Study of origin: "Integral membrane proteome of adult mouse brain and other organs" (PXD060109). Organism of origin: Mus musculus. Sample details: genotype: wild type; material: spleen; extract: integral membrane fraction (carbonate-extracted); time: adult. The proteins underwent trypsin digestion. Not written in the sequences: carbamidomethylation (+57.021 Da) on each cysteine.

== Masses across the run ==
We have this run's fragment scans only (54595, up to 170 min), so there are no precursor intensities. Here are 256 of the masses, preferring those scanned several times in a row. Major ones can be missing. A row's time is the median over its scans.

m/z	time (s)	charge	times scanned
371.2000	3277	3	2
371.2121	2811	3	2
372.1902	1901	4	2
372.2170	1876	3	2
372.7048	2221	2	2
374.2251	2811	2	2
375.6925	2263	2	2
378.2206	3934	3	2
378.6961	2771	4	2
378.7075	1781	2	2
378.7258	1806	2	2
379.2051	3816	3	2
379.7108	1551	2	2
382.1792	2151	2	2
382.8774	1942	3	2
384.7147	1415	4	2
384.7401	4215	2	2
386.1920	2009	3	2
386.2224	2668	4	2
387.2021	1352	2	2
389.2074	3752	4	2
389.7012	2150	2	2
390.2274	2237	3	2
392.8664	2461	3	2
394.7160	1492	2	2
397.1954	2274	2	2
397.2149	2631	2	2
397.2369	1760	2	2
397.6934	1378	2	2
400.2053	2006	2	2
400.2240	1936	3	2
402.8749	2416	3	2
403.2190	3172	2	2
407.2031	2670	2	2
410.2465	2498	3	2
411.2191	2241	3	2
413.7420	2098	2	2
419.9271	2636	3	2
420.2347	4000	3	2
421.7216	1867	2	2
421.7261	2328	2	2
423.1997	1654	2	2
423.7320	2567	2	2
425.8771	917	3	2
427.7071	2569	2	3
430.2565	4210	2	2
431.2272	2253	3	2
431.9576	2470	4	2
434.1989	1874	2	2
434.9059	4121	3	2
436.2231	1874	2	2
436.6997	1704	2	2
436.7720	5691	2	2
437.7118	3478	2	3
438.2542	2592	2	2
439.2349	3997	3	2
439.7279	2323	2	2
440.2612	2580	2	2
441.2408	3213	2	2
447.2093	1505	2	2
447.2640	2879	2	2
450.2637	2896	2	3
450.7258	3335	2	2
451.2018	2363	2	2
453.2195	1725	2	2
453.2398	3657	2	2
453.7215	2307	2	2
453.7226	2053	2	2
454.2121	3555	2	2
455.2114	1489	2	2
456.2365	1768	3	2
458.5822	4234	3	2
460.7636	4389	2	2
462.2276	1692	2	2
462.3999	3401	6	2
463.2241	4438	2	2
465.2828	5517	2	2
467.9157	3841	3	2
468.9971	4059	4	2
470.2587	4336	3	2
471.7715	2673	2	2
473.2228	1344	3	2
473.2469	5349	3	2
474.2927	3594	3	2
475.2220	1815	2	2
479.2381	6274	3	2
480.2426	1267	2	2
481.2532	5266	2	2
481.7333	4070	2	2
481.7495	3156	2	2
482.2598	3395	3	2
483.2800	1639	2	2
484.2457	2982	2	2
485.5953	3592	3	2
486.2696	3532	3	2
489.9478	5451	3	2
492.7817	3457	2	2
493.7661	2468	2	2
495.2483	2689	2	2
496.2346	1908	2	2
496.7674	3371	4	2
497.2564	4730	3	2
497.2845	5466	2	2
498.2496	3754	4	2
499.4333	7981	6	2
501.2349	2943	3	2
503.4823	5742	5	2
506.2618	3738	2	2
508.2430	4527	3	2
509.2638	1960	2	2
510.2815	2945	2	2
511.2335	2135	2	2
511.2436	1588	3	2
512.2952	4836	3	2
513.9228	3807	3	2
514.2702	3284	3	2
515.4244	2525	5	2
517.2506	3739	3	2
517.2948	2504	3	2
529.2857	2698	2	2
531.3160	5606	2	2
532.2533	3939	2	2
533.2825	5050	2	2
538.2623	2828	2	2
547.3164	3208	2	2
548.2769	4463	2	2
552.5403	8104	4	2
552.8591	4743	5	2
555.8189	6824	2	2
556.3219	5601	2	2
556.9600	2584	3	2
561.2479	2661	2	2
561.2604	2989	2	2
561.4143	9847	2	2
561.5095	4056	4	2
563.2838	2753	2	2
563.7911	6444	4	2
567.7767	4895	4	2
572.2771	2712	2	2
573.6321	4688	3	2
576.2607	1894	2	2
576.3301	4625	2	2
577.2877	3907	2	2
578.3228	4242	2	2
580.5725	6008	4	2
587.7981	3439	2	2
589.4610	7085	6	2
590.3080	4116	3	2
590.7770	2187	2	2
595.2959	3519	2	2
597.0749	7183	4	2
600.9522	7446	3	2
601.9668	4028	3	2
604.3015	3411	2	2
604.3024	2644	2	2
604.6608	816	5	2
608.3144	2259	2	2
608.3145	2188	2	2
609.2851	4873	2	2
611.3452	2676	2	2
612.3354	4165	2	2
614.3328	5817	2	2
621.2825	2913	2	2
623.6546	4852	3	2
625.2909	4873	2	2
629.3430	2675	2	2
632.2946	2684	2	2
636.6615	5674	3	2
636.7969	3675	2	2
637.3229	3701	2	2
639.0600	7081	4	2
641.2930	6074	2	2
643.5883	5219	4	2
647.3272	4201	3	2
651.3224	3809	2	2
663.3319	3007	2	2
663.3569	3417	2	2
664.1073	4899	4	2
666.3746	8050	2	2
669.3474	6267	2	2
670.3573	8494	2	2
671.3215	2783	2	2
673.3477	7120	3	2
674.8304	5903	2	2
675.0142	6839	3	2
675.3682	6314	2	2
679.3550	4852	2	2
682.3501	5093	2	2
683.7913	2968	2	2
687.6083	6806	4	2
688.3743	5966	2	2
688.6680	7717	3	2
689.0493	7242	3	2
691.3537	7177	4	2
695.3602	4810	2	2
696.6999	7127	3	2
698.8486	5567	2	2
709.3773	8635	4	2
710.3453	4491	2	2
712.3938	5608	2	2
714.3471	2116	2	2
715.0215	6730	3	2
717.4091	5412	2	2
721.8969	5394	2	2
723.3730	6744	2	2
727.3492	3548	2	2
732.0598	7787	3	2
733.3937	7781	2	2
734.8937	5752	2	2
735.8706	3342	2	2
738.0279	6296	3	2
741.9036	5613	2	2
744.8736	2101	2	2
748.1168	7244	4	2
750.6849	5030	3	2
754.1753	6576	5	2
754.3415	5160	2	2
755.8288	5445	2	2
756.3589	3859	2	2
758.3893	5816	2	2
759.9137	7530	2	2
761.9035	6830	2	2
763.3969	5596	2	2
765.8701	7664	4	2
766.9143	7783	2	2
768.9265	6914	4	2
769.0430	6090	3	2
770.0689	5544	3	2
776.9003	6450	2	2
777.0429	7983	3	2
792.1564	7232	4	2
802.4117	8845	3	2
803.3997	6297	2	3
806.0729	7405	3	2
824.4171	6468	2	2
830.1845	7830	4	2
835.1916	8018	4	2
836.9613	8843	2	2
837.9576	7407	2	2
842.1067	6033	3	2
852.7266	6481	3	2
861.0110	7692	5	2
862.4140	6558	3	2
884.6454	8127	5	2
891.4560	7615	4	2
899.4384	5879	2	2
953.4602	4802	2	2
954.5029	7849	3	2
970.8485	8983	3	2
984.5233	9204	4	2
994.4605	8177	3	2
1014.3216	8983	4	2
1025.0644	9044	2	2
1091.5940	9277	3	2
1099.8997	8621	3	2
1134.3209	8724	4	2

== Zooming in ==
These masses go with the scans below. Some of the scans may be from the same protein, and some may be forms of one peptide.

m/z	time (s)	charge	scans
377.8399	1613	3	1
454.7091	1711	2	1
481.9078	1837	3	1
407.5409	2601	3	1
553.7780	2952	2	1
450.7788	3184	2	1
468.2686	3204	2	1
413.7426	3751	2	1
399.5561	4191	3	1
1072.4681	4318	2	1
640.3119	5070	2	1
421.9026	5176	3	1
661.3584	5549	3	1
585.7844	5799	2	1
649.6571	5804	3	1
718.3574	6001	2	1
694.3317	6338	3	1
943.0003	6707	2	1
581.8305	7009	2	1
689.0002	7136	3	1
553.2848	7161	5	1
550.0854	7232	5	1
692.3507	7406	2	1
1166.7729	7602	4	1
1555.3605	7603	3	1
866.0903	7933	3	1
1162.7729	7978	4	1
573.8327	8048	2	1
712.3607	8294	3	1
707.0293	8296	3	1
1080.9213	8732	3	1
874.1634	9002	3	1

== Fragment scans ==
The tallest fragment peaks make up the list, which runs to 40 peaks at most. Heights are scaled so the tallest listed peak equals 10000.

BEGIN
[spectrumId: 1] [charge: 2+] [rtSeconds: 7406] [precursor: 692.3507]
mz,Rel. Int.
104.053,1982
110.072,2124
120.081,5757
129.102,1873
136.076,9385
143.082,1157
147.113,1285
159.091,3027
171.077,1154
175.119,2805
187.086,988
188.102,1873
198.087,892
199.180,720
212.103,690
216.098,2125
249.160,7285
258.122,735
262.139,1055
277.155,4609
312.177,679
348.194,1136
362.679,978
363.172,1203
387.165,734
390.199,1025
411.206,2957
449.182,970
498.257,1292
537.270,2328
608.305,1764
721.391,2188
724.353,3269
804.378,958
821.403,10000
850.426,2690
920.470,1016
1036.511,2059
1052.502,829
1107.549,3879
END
Fragment annotation: y1 +K (147.11); y2 +D (262.14); y3 +Q (390.20); y4 +F (537.27); y5 +A (608.31); y6 +L (721.39); y7 +E (850.43); y8 +W (1036.51); y9 +A (1107.55); b2 +LY (277.16); b3 +A (348.19); y1-H2O (129.10); a2 (249.16); AW internal (258.12); AWE internal (387.17); imm F (120.08); imm Y (136.08); imm W (159.09)
Peptide candidates: {"LYAWELAFQDK": "very high, 99%"}
Probable second peptide in the scan: NTFWDVDGSMVPPEWHR (3+), giving y1 (175.12); b2 (216.10); y2 (312.18); y3 (498.26); y5 (724.35); y6 (821.40); y7 (920.47)

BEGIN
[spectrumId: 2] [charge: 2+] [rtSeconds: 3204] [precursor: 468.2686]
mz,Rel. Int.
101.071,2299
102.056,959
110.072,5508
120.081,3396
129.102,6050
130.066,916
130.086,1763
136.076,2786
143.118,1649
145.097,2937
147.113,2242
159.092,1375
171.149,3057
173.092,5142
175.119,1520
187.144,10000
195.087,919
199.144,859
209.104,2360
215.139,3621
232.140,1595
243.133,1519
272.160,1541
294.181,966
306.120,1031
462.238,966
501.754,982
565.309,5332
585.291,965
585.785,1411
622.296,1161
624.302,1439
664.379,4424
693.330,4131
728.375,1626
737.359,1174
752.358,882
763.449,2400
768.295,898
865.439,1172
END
Fragment annotation: y1 +R (175.12); y5 (565.31); y6 +V (664.38); y7 +V (763.45); b2 +TA (173.09); b3 +V (272.16); a2 (145.10); imm Y (136.08)
Peptide candidates: {"TAVVGAVYR": "very high, 99%"}

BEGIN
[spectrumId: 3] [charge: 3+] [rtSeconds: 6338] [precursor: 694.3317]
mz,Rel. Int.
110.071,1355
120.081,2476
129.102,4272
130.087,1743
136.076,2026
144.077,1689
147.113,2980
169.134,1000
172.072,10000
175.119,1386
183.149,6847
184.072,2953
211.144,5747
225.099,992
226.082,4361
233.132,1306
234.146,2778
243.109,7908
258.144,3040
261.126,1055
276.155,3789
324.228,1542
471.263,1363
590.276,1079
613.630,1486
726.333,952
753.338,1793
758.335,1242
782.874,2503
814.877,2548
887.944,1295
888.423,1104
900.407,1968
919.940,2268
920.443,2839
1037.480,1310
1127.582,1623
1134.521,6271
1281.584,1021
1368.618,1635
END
Fragment annotation: y1 +K (147.11); y2 +E (276.16); y5 +QAD (590.28); y6 +Y (753.34); y7 +F (900.41); y9 +PH (1134.52); y10 +F (1281.58); y11 +S (1368.62); y12++ +M(ox) (758.34); y13++ +I (814.88); y15++ +PI (919.94); y15+++ (613.63); b2 +NG (172.07); b3 +A (243.11); y1-H2O (129.10); y1-NH3 (130.09); y2-H2O (258.14); y12-CH4SO++ (726.33); y13-CH4SO++ (782.87); y15-CH4SO++ (887.94); b3-H2O (225.10); b3-NH3 (226.08); a2 (144.08); PI-CO internal (183.15); PI internal (211.14); IM(ox)-CO internal (233.13); IM(ox) internal (261.13); PII internal (324.23); PIIM(ox) internal (471.26); imm H (110.07); imm F (120.08); imm Y (136.08); y15++ iso1 (920.44)
Peptide candidates: {"NGAPIIM(ox)SFPHFYQADEK": "very high, 99%"}

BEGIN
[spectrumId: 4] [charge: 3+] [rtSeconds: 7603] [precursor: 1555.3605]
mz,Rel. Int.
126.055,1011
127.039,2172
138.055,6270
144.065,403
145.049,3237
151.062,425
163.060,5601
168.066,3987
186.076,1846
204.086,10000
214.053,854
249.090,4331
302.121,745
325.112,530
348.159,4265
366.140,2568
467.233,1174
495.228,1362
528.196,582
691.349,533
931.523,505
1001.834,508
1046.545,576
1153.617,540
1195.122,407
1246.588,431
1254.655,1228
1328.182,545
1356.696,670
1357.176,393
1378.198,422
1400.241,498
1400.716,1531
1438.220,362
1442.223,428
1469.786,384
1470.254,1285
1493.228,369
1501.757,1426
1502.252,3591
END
Fragment annotation: no assignments
Peptide candidates: unidentified

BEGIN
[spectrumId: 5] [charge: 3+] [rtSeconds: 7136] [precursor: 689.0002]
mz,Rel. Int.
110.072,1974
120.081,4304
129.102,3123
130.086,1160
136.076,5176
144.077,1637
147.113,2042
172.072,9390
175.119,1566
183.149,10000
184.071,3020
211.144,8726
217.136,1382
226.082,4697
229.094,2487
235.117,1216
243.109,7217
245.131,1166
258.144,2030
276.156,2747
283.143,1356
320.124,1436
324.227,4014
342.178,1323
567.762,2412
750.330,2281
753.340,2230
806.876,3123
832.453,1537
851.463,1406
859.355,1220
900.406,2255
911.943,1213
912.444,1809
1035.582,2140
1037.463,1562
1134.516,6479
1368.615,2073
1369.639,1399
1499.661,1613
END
Compared with scan 3, this peptide measures about 15.99 Da lighter. Shared peaks include scan 3's b2, b3, y1, y2, y6, y7, y9 and y11. Moved by the same mass, divided by the ion's charge: that scan's y12++ to 750.33, y13++ to 806.88, y15++ to 911.94.
Fragment annotation: y1 +K (147.11); y2 +E (276.16); y6 (753.34); y7 +F (900.41); y8 +H (1037.46); y9 +P (1134.52); y9++ (567.76); y11 +SF (1368.62); y12 +M (1499.66); y12++ (750.33); y13++ +I (806.88); y15++ +PI (911.94); b2 +NG (172.07); b3 +A (243.11); y1-H2O (129.10); y1-NH3 (130.09); y2-H2O (258.14); b3-NH3 (226.08); a2 (144.08); PI-CO internal (183.15); PI internal (211.14); IM-CO internal (217.14); PH internal (235.12); IM internal (245.13); PII internal (324.23); imm H (110.07); imm F (120.08); imm Y (136.08); y15++ iso1 (912.44)
Peptide candidates: {"NGAPIIMSFPHFYQADEK": "very high, 99%"}

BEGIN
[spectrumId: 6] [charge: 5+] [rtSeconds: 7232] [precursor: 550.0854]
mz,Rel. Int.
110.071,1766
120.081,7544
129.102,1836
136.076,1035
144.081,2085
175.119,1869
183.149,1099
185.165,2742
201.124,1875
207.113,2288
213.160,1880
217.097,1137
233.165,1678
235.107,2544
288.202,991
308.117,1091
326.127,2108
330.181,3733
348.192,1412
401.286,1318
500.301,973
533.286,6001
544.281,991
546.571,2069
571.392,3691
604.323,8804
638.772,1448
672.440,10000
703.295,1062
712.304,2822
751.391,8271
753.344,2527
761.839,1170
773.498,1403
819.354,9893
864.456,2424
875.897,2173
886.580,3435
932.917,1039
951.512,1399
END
Fragment annotation: y1 +R (175.12); y2 +L (288.20); y3 +I (401.29); y5 +GI (571.39); y6 +T (672.44); b3 +GMH (326.13); b11++ (638.77); b12++ +F (712.30); b13++ +V (761.84); b14++ +D (819.35); b14+++ (546.57); b15++ +I (875.90); b16++ +N (932.92); b3-H2O (308.12); b12-H2O++ (703.30); SF-CO internal (207.11); SF-H2O internal (217.10); SF internal (235.11); imm H (110.07); imm F (120.08)
Peptide candidates: {"GMHPNKEEHESFVDINPLTGIILR": "very high, 99%"}

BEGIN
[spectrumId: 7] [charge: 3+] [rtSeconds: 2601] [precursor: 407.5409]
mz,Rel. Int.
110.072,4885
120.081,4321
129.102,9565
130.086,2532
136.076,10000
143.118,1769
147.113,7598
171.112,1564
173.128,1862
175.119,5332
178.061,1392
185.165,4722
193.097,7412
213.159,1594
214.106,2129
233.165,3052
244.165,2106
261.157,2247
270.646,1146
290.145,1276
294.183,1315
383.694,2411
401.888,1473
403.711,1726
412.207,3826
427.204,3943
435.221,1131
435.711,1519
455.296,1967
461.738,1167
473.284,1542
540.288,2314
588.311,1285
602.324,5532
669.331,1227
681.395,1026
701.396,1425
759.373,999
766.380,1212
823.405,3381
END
Fragment annotation: y1 +K (147.11); y2 +N (261.16); y6 (759.37); y1-H2O (129.10); y1-NH3 (130.09); y7-H2O++ (435.22); y7-NH3++ (435.71); a2 (193.10); imm H (110.07); imm Y (136.08)
Peptide candidates: {"GYIQM(ox)THLNK": "high, 90%"}
Probable second peptide in the scan: KGLVGPELHDR (3+), giving y1 (175.12); y2 (290.15); y3 (427.20); b5 (455.30); y4 (540.29); y5 (669.33); b7 (681.40); y6 (766.38); y7 (823.41)

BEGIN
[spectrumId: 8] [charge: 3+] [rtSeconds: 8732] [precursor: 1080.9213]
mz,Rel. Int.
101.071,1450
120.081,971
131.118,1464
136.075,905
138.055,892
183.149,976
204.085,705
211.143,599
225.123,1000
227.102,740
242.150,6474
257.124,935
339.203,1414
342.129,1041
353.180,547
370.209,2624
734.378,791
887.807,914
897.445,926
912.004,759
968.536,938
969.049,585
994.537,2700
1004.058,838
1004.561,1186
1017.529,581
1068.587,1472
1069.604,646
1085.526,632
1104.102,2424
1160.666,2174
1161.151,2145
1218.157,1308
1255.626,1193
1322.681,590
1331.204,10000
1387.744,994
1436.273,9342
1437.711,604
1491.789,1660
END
Fragment annotation: y16++ (912.00); y17++ +L (968.54); y18++ +A (1004.06); y19++ +E (1068.59); y20++ +A (1104.10); y22++ +DL (1218.16); y24++ +PE (1331.20); y25++ +L (1387.74); y26++ +P (1436.27); b2 +LQ (242.15); b3 +Q (370.21); y24-NH3++ (1322.68); y27-NH3++ (1491.79); b2-NH3 (225.12); b3-NH3 (353.18); b9-NH3 (1017.53); PL-CO internal (183.15); PL internal (211.14); PE internal (227.10); QQ internal (257.12); QPL internal (339.20); PED internal (342.13); imm Q (101.07); y18++ iso1 (1004.56)
Peptide candidates: {"LQQPLPEDLAEALANGVLLCQLANQLRPR": "high, 90%"}

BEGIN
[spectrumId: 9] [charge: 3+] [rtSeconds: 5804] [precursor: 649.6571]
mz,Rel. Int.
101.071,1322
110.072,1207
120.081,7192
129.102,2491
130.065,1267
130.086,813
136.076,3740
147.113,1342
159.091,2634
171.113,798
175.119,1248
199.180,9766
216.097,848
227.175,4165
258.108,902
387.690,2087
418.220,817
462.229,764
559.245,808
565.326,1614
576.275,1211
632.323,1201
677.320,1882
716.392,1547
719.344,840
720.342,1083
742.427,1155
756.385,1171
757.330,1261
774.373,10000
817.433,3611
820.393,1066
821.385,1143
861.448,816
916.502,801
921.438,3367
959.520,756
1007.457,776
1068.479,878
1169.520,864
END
Fragment annotation: y1 +K (147.11); y4 +NNS (462.23); y5 +N (576.28); y6 +T (677.32); y7 +P (774.37); y7++ (387.69); y8 +F (921.44); y9 +M(ox) (1068.48); y10 +T (1169.52); b2 +LI (227.18); y1-H2O (129.10); y1-NH3 (130.09); y5-NH3 (559.25); a2 (199.18); TN internal (216.10); imm F (120.08); imm Y (136.08)
Peptide candidates: {"LIYSTSLTM(ox)FPTNNNSK": "very high, 99%"}

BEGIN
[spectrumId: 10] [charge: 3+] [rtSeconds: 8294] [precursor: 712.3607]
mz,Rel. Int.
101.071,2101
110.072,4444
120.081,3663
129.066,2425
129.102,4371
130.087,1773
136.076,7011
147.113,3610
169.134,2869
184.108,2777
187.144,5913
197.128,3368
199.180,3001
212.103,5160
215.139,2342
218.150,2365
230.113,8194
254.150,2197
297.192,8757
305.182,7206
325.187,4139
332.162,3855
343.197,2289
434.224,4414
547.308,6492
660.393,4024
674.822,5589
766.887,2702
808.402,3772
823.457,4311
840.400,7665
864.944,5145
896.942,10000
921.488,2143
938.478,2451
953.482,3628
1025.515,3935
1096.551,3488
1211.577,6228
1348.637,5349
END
Fragment annotation: y1 +K (147.11); y2 +A (218.15); y3 +S (305.18); y4 +E (434.22); y5 +L (547.31); y6 +L (660.39); y7 +Y (823.46); y8 +D (938.48); y9 +S (1025.52); y10 +A (1096.55); y11 +D (1211.58); y12 +H (1348.64); y12++ (674.82); y14++ +AL (766.89); y15++ +M(ox) (840.40); y16++ +I (896.94); y17++ +L (953.48); b2 +AG (129.07); b3 +T (230.11); b4 +L (343.20); y1-H2O (129.10); y1-NH3 (130.09); y15-CH4SO++ (808.40); y16-CH4SO++ (864.94); y17-CH4SO++ (921.49); b3-H2O (212.10); b4-H2O (325.19); a2 (101.07); TL-CO internal (187.14); TL-H2O internal (197.13); TL internal (215.14); IM(ox)A internal (332.16); imm H (110.07); imm Y (136.08)
Peptide candidates: {"AGTLIM(ox)ALHDASDYLLESAK": "very high, 99%"}

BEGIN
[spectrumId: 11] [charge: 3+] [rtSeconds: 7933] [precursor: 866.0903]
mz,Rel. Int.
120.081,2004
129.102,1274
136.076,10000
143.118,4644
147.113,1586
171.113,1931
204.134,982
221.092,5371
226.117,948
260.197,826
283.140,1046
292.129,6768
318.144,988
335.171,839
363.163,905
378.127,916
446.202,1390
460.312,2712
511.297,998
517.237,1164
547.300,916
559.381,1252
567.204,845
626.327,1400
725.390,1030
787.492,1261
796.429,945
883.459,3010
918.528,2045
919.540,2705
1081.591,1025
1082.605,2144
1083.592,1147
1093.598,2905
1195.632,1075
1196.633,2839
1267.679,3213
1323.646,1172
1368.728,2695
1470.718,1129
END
Fragment annotation: y1 +K (147.11); y2 +G (204.13); y5 +AHV (511.30); y6 +D (626.33); y7 +V (725.39); y8 +A (796.43); y9 +S (883.46); y11 +PL (1093.60); y11++ (547.30); y13 +DD (1323.65); y14 +F (1470.72); b2 +AV (171.11); y1-H2O (129.10); b5-H2O (517.24); a2 (143.12); FDD internal (378.13); imm F (120.08); imm Y (136.08)
Peptide candidates: {"AVYSNSDIYLFDDPLSAVDAHVGK": "high, 90%"}
Probable second peptide in the scan: YGAATANYMEVVSLLK (2+), giving b2 (221.09); y2 (260.20); b3 (292.13); b4 (363.16); y4 (460.31); y5 (559.38); y7 (787.49); y8 (918.53); y9 (1081.59); y10 (1195.63)

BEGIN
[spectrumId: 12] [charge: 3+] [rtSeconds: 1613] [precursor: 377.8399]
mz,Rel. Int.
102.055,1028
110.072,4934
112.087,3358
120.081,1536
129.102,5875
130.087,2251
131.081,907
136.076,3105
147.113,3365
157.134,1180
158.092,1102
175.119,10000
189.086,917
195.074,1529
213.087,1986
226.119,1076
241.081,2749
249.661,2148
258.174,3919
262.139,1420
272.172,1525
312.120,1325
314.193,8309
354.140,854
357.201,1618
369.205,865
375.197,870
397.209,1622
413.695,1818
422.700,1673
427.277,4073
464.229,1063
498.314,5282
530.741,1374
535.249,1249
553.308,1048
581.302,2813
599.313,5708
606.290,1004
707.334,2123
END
Fragment annotation: y1 +K (147.11); y2 +D (262.14); y4 +SW (535.25); y5 +A (606.29); y6 +T (707.33); y7++ +H (422.70); y9++ +SE (530.74); y1-H2O (129.10); y1-NH3 (130.09); y7-H2O++ (413.70); a2 (131.08); SEH internal (354.14); imm E (102.06); imm H (110.07)
Peptide candidates: {"ASEHTASWDK": "very high, 99%"}

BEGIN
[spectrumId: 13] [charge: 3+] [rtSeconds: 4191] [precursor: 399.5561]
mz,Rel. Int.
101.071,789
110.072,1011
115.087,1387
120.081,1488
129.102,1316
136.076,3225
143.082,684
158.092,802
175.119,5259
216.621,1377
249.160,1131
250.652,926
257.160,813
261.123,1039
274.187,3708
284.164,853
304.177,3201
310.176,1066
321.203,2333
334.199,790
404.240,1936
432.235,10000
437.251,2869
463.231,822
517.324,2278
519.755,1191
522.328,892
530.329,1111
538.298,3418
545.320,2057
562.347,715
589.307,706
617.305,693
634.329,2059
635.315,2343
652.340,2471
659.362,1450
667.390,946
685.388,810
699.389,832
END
Fragment annotation: y1 +R (175.12); y2 +V (274.19); y3 +Y (437.25); y4 +T (538.30); y5 +N (652.34); b2 +RF (304.18); b3 +Q (432.24); b3++ (216.62); b4 +I (545.32); b5 +N (659.36); y1-NH3 (158.09); y2-NH3 (257.16); y5-H2O (634.33); y5-NH3 (635.32); a3 (404.24); a4 (517.32); imm Q (101.07); imm F (120.08); imm Y (136.08)
Peptide candidates: {"RFQINTYVR": "very high, 99%"}

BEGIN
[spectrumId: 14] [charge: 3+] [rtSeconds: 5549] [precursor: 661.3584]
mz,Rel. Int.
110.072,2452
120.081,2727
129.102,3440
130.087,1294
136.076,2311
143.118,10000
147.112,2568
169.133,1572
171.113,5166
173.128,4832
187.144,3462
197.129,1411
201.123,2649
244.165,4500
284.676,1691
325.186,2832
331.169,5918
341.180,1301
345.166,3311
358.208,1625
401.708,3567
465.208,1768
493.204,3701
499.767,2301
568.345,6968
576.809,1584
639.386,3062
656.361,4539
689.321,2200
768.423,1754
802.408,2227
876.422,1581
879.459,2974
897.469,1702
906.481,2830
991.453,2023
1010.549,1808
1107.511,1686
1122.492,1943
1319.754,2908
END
Fragment annotation: no assignments
Peptide candidates: not identified

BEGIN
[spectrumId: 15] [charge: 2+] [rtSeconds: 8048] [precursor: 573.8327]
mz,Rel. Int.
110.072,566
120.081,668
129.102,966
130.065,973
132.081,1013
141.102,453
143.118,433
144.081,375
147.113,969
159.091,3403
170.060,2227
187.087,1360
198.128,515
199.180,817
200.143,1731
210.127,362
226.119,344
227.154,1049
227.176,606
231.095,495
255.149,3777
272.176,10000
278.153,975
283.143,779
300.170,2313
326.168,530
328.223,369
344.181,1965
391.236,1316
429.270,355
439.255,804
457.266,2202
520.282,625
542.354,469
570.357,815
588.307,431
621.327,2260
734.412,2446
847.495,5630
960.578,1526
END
Fragment annotation: y1 +K (147.11); y2 +M (278.15); y3 +L (391.24); y4 +E (520.28); y5 +T (621.33); y6 +I (734.41); y7 +I (847.50); y8 +I (960.58); b2 +WI (300.17); y1-H2O (129.10); a2 (272.18); II-CO internal (199.18); II internal (227.18); TE internal (231.10); ITE-H2O internal (326.17); IIT internal (328.22); ITE internal (344.18); IITE internal (457.27); imm W (159.09)
Peptide candidates: {"WIIITELMK": "very high, 99%"}

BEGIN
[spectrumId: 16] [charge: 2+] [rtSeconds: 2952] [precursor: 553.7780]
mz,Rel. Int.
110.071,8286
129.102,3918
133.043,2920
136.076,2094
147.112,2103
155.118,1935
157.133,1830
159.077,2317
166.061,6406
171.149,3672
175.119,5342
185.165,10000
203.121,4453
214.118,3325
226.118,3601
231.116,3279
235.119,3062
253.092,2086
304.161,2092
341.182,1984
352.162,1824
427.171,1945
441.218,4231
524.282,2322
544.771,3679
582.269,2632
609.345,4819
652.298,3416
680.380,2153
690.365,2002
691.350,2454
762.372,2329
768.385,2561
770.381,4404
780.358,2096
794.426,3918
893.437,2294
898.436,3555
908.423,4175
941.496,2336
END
Fragment annotation: y1 +K (147.11); y6 (652.30); y7 +Q (780.36); y8 +L (893.44); b2 +VN (214.12); y1-H2O (129.10); b5-H2O (524.28); precursor-H2O++ (544.77)
Peptide candidates: {"VNLQSTEGMK": "high, 90%"}

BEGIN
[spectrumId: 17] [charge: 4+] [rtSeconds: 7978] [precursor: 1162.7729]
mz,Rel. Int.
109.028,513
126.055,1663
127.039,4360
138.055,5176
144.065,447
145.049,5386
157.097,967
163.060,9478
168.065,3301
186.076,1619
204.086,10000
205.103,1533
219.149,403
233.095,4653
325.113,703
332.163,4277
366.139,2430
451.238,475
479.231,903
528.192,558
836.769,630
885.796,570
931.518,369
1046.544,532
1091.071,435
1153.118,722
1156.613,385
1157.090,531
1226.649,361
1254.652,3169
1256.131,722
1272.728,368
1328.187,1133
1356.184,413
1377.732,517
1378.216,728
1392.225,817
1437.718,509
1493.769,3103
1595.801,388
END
Fragment annotation: y8 (931.52); y9 +D (1046.54); y21++ (1226.65); b2 +TM (233.10); b3 +V (332.16); b4 +F (479.23); a2 (205.10); a4 (451.24); oxonium HexNAc fragment (138.06); oxonium HexNAc fragment (144.07); oxonium HexNAc-2H2O (168.07); oxonium HexNAc-H2O (186.08); oxonium HexNAc (204.09); oxonium HexHexNAc (366.14); oxonium Hex2HexNAc (528.19); Y0++ (1392.23); Y1++ (1493.77)
Peptide candidates: {"TMVFPVMYLN(HexNAc2Hex9)ESVLIDKETANQLK": "high, 90%"}

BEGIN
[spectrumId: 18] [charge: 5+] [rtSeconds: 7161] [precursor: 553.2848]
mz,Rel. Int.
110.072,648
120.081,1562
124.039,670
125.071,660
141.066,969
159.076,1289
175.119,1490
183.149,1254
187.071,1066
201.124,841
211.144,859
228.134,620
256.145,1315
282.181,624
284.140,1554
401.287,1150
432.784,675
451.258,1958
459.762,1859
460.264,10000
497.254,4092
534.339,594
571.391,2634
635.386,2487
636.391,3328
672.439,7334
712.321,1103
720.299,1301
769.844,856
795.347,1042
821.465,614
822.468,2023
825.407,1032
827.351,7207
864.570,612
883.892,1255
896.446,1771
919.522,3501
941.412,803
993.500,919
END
Compared with scan 6, this peptide measures about 16.00 Da heavier. Shared peaks include that scan's y1, y3, y5 and y6. Moved by the same mass, divided by the ion's charge: scan 6's b12++ to 720.30, b13++ to 769.84, b14++ to 827.35, b15++ to 883.89.
Fragment annotation: y1 +R (175.12); y3 +IL (401.29); y5 +GI (571.39); y6 +T (672.44); b12++ (720.30); b13++ +V (769.84); b14++ +D (827.35); b15++ +I (883.89); y8-H2O (864.57); y8-H2O++ (432.78); b2-CH4SO (141.07); imm H (110.07); imm F (120.08)
Peptide candidates: {"GM(ox)HPNKEEHESFVDINPLTGIILR": "high, 90%"}
Probable second peptide in the scan: LPALQMFMR (2+), giving b2 (211.14); b3 (282.18); y5 (712.32); y6 (825.41); y7 (896.45); y8 (993.50)

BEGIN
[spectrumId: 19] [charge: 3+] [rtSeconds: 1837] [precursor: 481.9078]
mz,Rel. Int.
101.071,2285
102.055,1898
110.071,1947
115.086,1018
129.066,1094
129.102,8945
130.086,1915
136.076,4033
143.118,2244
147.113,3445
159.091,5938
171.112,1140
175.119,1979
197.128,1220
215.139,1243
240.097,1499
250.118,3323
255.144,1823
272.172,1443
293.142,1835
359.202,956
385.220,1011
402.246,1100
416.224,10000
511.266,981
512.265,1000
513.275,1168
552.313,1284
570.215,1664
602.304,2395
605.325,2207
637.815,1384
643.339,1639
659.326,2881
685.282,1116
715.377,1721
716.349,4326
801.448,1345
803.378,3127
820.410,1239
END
Fragment annotation: y1 +R (175.12); y2 +P (272.17); y3 +S (359.20); y4 +G (416.22); y5 +W (602.30); y6 +G (659.33); y7 +G (716.35); y8 +S (803.38); b3 +KQQ (385.22); b4 +Q (513.28); y2-NH3 (255.14); y5-NH3++ (293.14); imm Q (101.07); imm W (159.09)
Peptide candidates: {"KQQQQSGGWGSPR": "very high, 99%"}

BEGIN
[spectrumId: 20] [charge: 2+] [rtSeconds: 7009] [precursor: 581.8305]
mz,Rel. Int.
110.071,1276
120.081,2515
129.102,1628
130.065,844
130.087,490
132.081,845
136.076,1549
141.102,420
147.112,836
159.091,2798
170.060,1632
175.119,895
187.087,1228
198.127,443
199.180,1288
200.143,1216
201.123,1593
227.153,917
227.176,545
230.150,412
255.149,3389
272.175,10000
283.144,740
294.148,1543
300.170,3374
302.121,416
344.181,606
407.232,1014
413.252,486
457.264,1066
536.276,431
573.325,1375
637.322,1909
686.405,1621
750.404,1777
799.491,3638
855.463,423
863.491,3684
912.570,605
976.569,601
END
Compared with scan 15, the neutral mass is about 16.00 Da heavier. Shared peaks include that scan's b2 and y1. Moved by the same mass: that scan's y2 to 294.15, y3 to 407.23, y4 to 536.28, y5 to 637.32, y6 to 750.40.
Fragment annotation: y1 +K (147.11); y2 +M(ox) (294.15); y3 +L (407.23); y4 +E (536.28); y5 +T (637.32); y6 +I (750.40); y7 +I (863.49); y8 +I (976.57); b2 +WI (300.17); b3 +I (413.25); y1-H2O (129.10); y1-NH3 (130.09); y2-CH4SO (230.15); y5-CH4SO (573.33); y6-CH4SO (686.41); y7-CH4SO (799.49); y8-CH4SO (912.57); a2 (272.18); II-CO internal (199.18); II internal (227.18); ITE internal (344.18); IITE internal (457.26); imm W (159.09)
Peptide candidates: {"WIIITELM(ox)K": "very high, 99%"}

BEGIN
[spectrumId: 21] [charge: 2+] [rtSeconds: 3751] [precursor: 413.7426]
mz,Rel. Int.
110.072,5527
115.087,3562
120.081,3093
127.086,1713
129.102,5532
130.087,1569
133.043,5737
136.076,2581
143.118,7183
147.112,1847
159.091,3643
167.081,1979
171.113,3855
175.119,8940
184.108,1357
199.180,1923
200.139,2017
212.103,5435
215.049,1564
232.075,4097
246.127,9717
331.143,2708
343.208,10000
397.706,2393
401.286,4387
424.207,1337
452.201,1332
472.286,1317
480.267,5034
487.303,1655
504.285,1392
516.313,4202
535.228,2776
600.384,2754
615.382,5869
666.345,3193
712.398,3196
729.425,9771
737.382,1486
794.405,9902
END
Fragment annotation: y1 +R (175.12); y3 +LI (401.29); y4 +D (516.31); y5 +V (615.38); y6 +N (729.43); b2 +PN (212.10); y6-NH3 (712.40); a2 (184.11)
Peptide candidates: {"PNVDLIR": "very high, 99%"}

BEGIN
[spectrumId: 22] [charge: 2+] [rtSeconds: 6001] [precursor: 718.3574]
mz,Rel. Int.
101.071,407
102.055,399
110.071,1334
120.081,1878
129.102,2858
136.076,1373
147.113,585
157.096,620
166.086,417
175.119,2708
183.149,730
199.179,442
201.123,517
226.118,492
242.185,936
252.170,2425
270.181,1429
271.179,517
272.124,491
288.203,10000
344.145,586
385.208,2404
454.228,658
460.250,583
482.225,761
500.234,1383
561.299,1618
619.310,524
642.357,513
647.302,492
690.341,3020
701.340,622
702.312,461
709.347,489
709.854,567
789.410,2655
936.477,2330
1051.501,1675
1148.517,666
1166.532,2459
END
Fragment annotation: y1 +R (175.12); y2 +I (288.20); y4 +GD (460.25); y5 +T (561.30); y6 +E (690.34); y7 +V (789.41); y8 +F (936.48); y9 +D (1051.50); y10 +D (1166.53); b1 +(fo)-K (157.10); b2 +L (270.18); b3 +D (385.21); b4 +D (500.23); b5 +F (647.30); b10 (1148.52); y2-NH3 (271.18); b2-H2O (252.17); b4-H2O (482.23); a1 (129.10); a2 (242.19); a5 (619.31); precursor-H2O++ (709.35); LDD internal (344.15); imm E (102.06); imm F (120.08); precursor-H2O++ iso1 (709.85)
Peptide candidates: {"(fo)-KLDDFVETGDIR": "high, 90%"}

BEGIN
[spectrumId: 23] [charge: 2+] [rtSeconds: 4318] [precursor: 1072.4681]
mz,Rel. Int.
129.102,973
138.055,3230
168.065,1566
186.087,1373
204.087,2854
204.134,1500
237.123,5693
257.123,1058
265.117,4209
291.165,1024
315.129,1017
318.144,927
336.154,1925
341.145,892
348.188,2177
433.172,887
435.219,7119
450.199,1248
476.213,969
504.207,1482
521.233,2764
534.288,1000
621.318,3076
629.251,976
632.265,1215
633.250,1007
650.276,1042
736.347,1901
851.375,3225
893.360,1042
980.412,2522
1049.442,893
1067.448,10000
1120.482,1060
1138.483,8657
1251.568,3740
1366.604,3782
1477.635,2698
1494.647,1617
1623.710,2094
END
Fragment annotation: y2 +GK (204.13); y3 +S (291.17); y4 +G (348.19); y5 +S (435.22); y6 +V (534.29); y7 +S (621.32); y8 +D (736.35); y9 +D (851.38); y10 +E (980.41); y11 +S (1067.45); y12 +A (1138.48); y13 +L (1251.57); y14 +D (1366.60); y15 +Q (1494.65); y16 +E (1623.71); b2 +TY (265.12); b3 +A (336.15); b4 +N (450.20); b5 +A (521.23); b6 +E (650.28); b8 +QD (893.36); y1-H2O (129.10); y11-H2O (1049.44); y12-H2O (1120.48); y15-NH3 (1477.64); b3-H2O (318.14); b4-NH3 (433.17); b5-NH3 (504.21); b6-H2O (632.27); b6-NH3 (633.25); a2 (237.12); AN internal (186.09); ANA internal (257.12); NAE internal (315.13)
Peptide candidates: {"TYANAEQDLASEDDSVSGSGK": "very high, 99%"}

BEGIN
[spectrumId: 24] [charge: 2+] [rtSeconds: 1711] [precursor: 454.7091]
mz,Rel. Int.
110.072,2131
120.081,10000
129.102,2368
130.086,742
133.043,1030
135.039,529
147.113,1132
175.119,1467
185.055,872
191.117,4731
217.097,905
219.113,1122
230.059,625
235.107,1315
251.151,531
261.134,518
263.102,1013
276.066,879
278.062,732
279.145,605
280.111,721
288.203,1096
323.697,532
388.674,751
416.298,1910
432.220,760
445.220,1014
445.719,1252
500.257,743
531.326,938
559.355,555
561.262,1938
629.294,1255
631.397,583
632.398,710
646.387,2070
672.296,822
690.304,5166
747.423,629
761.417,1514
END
Fragment annotation: y1 +R (175.12); y3 +QE (432.22); y4 +E (561.26); y5 +E (690.30); b2 +AF (219.11); y5-H2O (672.30); a2 (191.12); imm F (120.08)
Peptide candidates: {"AFEEQER": "high, 95%"}

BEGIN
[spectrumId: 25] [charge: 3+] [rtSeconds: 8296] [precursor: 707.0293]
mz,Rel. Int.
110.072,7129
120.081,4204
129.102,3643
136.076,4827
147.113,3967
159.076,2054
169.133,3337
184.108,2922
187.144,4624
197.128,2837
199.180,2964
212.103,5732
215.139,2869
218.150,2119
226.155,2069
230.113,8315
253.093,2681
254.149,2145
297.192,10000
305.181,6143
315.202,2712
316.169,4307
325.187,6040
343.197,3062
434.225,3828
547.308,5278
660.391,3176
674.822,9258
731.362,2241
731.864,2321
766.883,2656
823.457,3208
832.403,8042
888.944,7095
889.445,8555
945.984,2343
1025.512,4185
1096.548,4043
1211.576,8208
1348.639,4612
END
Against scan 10, the neutral mass is about 15.99 Da lighter. The peaks in common include scan 10's y6, y7, y9, y10, y11, y12, y12++ and y14++. Moved by the same mass, divided by the ion's charge: scan 10's y15++ to 832.40, y16++ to 888.94.
Fragment annotation: y1 +K (147.11); y2 +A (218.15); y3 +S (305.18); y4 +E (434.23); y5 +L (547.31); y6 +L (660.39); y7 +Y (823.46); y9 +SD (1025.51); y10 +A (1096.55); y11 +D (1211.58); y12 +H (1348.64); y12++ (674.82); y13++ +L (731.36); y14++ +A (766.88); y15++ +M (832.40); y16++ +I (888.94); b3 +AGT (230.11); b4 +L (343.20); y1-H2O (129.10); b3-H2O (212.10); b4-H2O (325.19); a4 (315.20); GT internal (159.08); TL-CO internal (187.14); TL-H2O internal (197.13); TL internal (215.14); HD internal (253.09); IMA internal (316.17); imm H (110.07); imm Y (136.08); y13++ iso1 (731.86); y16++ iso1 (889.45)
Peptide candidates: {"AGTLIMALHDASDYLLESAK": "very high, 99%"}

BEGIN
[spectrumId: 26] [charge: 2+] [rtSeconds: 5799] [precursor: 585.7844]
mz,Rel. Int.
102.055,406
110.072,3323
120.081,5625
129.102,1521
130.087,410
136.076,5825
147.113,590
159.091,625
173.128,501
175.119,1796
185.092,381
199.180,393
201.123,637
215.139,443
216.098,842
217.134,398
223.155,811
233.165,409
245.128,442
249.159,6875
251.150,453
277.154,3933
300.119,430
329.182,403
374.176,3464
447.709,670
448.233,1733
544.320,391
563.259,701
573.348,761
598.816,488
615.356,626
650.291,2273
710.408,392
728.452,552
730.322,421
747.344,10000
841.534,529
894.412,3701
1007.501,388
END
Fragment annotation: y1 +R (175.12); y3 +LC (448.23); y4 +D (563.26); y5 +S (650.29); y6 +P (747.34); y6++ (374.18); y7 +F (894.41); y7++ (447.71); y8 +L (1007.50); b2 +YL (277.15); y6-NH3 (730.32); a2 (249.16); PS internal (185.09); FP-CO internal (217.13); FP internal (245.13); PSD internal (300.12); imm F (120.08); imm Y (136.08)
Peptide candidates: {"YLFPSDLCR": "very high, 99%"}

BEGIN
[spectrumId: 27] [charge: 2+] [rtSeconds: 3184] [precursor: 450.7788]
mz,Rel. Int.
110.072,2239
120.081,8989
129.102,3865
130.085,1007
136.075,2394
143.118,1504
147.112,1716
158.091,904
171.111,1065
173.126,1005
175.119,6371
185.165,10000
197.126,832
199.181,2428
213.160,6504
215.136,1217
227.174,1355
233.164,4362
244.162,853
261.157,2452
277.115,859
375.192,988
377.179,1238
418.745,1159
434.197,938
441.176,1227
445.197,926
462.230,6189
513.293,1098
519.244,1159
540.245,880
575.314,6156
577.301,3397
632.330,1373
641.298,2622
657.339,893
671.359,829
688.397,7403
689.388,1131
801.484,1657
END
Fragment annotation: y1 +K (147.11); y2 +N (261.16); y4 +SN (462.23); y5 +I (575.31); y6 +I (688.40); y7 +L (801.48); b2 +VL (213.16); y1-H2O (129.10); y1-NH3 (130.09); a2 (185.17); LI-CO internal (199.18); LI internal (227.17)
Peptide candidates: {"VLIISNNK": "very high, 99%"}

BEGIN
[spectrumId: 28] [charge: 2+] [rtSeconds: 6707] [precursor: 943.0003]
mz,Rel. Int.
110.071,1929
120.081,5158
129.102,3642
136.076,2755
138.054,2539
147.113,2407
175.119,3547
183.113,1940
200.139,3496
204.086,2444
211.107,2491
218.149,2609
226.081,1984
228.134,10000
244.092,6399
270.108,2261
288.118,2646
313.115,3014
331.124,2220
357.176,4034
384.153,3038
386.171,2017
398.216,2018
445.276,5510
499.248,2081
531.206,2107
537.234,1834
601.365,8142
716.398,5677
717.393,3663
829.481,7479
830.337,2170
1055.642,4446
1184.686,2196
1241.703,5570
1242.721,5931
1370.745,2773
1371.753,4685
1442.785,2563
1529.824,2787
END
Fragment annotation: y1 +K (147.11); y2 +A (218.15); y4 +NI (445.28); y6 +GV (601.37); y7 +D (716.40); y8 +I (829.48); y10 +II (1055.64); y11 +E (1184.69); y12 +G (1241.70); y13 +E (1370.75); b2 +IN (228.13); b3 +E (357.18); y1-H2O (129.10); b2-NH3 (211.11); a2 (200.14); NE-H2O internal (226.08); NE internal (244.09); ESA-H2O internal (270.11); ESA internal (288.12); NES-H2O internal (313.12); NES internal (331.12)
Peptide candidates: {"INESAEGEIIIDGVNIAK": "very high, 99%"}

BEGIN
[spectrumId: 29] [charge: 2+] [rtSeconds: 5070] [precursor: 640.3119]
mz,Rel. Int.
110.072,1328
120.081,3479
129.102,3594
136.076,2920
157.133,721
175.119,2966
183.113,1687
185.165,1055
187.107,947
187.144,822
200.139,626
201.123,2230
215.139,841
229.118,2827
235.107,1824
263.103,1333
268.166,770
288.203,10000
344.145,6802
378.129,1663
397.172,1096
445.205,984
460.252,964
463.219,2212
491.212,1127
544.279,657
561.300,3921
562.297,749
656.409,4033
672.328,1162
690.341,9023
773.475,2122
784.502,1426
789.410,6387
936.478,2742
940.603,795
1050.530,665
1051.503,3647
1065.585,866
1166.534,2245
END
Against scan 22, the neutral mass is about 156.09 Da lighter. The peaks in common include scan 22's y2, y4, y5, y6, y7, y8, y9 and y10. Moved by the same mass: that scan's b3 to 229.12 (b2 here), b4 to 344.15 (b3 here), b5 to 491.21 (b4 here).
Fragment annotation: y1 +R (175.12); y2 +I (288.20); y4 +GD (460.25); y5 +T (561.30); y6 +E (690.34); y7 +V (789.41); y8 +F (936.48); y9 +D (1051.50); y10 +D (1166.53); b2 +LD (229.12); b3 +D (344.15); b4 +F (491.21); y6-H2O (672.33); a2 (201.12); a4 (463.22); DF-CO internal (235.11); DF internal (263.10); DDF internal (378.13); imm F (120.08)
Peptide candidates: {"LDDFVETGDIR": "very high, 99%"}

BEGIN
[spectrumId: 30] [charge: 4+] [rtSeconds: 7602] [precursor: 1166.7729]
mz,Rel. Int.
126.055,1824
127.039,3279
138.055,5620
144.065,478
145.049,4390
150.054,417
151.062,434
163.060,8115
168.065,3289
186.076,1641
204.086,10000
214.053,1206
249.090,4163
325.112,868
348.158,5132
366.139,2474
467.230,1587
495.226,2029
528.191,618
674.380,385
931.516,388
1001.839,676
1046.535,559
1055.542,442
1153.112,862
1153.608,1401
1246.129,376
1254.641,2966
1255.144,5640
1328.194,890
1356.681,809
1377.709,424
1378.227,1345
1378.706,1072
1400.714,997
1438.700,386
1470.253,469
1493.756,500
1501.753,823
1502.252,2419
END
Fragment annotation: no assignments
Peptide candidates: none found

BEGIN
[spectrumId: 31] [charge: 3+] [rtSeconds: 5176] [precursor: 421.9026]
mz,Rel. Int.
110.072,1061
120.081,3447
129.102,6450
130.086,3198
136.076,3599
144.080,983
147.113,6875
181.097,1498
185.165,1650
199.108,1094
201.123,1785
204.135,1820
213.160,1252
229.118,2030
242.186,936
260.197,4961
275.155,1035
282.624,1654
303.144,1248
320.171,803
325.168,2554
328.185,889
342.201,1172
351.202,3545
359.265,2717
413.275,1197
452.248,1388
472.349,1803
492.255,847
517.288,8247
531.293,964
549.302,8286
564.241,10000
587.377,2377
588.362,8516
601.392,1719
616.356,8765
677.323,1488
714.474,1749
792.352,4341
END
Fragment annotation: y1 +K (147.11); y2 +L (260.20); y3 +V (359.27); y4 +L (472.35); y5 +D (587.38); b2 +YR (320.17); b4 +ED (564.24); b4++ (282.62); b5 +L (677.32); b6 +D (792.35); y1-H2O (129.10); y1-NH3 (130.09); y2-H2O (242.19); b2-NH3 (303.14); DLV internal (328.19); LDL internal (342.20); imm Y (136.08)
Peptide candidates: {"YREDLDLVLK": "very high, 99%"}
Probable second peptide in the scan: RFVNVVPTFGK (3+), giving y2 (204.14); y3 (351.20); y4 (452.25); b4 (517.29); y5 (549.30); b5 (616.36)

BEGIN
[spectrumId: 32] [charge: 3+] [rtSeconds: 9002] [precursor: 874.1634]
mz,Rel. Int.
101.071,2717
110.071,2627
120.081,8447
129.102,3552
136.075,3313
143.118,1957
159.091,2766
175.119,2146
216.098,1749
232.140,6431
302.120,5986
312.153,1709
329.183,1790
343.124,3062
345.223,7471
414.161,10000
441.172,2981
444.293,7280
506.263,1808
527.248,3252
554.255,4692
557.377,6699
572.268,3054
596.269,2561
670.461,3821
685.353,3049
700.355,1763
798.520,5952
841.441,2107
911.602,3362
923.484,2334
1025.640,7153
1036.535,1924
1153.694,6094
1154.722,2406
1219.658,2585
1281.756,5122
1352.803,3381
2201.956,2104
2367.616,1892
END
Fragment annotation: y1 +R (175.12); y2 +G (232.14); y3 +L (345.22); y4 +V (444.29); y5 +L (557.38); y6 +L (670.46); y7 +Q (798.52); y8 +L (911.60); y9 +N (1025.64); y10 +Q (1153.69); y11 +Q (1281.76); y12 +A (1352.80); b5 (572.27); b6 +L (685.35); b8 +GV (841.44); b4-H2O (441.17); b5-H2O (554.26); b9-NH3 (923.48); SQ internal (216.10); SQL internal (329.18); imm Q (101.07)
Peptide candidates: {"ESQNLLGVVSQLAQQNLQLLVLGR": "very high, 99%"}

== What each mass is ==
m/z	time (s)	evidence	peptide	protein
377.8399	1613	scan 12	ASEHTASWDK	Prkacb
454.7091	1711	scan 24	AFEEQER	Abcc1
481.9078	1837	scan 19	KQQQQSGGWGSPR	Lrch4
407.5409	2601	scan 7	GYIQM(ox)THLNK	Abcc1
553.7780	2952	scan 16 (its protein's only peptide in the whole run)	VNLQSTEGMK	Pilrb (rests on one peptide)
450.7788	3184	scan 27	VLIISNNK	Lrch4
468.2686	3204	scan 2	TAVVGAVYR	Abcc1
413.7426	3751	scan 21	PNVDLIR	Scarb2
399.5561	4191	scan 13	RFQINTYVR	Scarb2
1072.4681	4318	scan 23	TYANAEQDLASEDDSVSGSGK	Abcc1
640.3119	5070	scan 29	LDDFVETGDIR	Scarb2
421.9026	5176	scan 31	YREDLDLVLK	Abcc1
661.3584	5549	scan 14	unknown	-
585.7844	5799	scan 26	YLFPSDLCR	Scarb2
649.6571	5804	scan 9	LIYSTSLTM(ox)FPTNNNSK	mt-Nd2
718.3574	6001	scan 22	(fo)-KLDDFVETGDIR	Scarb2
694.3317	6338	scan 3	NGAPIIM(ox)SFPHFYQADEK	Scarb2
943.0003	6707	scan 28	INESAEGEIIIDGVNIAK	Abcc1
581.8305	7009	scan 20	WIIITELM(ox)K	mt-Nd2
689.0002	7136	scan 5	NGAPIIMSFPHFYQADEK	Scarb2
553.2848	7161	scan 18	GM(ox)HPNKEEHESFVDINPLTGIILR	Scarb2
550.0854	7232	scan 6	GMHPNKEEHESFVDINPLTGIILR	Scarb2
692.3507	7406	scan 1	LYAWELAFQDK	Abcc1
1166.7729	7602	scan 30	unknown	-
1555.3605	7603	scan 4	unknown	-
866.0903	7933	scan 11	AVYSNSDIYLFDDPLSAVDAHVGK	Abcc1
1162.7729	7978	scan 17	TMVFPVMYLN(HexNAc2Hex9)ESVLIDKETANQLK	Scarb2
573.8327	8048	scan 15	WIIITELMK	mt-Nd2
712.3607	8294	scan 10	AGTLIM(ox)ALHDASDYLLESAK	Cers2
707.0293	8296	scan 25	AGTLIMALHDASDYLLESAK	Cers2
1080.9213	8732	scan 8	LQQPLPEDLAEALANGVLLCQLANQLRPR	Lrch4
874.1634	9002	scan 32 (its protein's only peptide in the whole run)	ESQNLLGVVSQLAQQNLQLLVLGR	Prorp (rests on one peptide)

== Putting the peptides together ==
- Scans 1, 2, 7, 11, 23, 24, 28 and 31: 8 peptides of Multidrug resistance-associated protein 1 (Abcc1, O35379). These scans cover residues 63-72, 398-406, 518-528, 781-804, 868-888, 1164-1170, 1299-1308 and 1340-1357 of its 1528 residues.
- Scans 3, 5, 6, 13, 17, 18, 21, 22, 26 and 29: 8 peptides of Lysosome membrane protein 2 (Scarb2, O35114). These scans cover residues 128-134, 267-275, 331-348, 355-378 and 382-426 of its 478 residues.
- Scans 8, 19 and 27: 3 peptides of Leucine-rich repeat and calponin homology domain-containing protein 4 (Lrch4, Q921G6). These scans cover residues 140-147, 417-429 and 549-577 of its 680 residues.
- Scans 9, 15 and 20: 2 peptides of NADH-ubiquinone oxidoreductase chain 2 (mt-Nd2, P03893). These scans cover residues 264-272 and 296-312 of its 345 residues.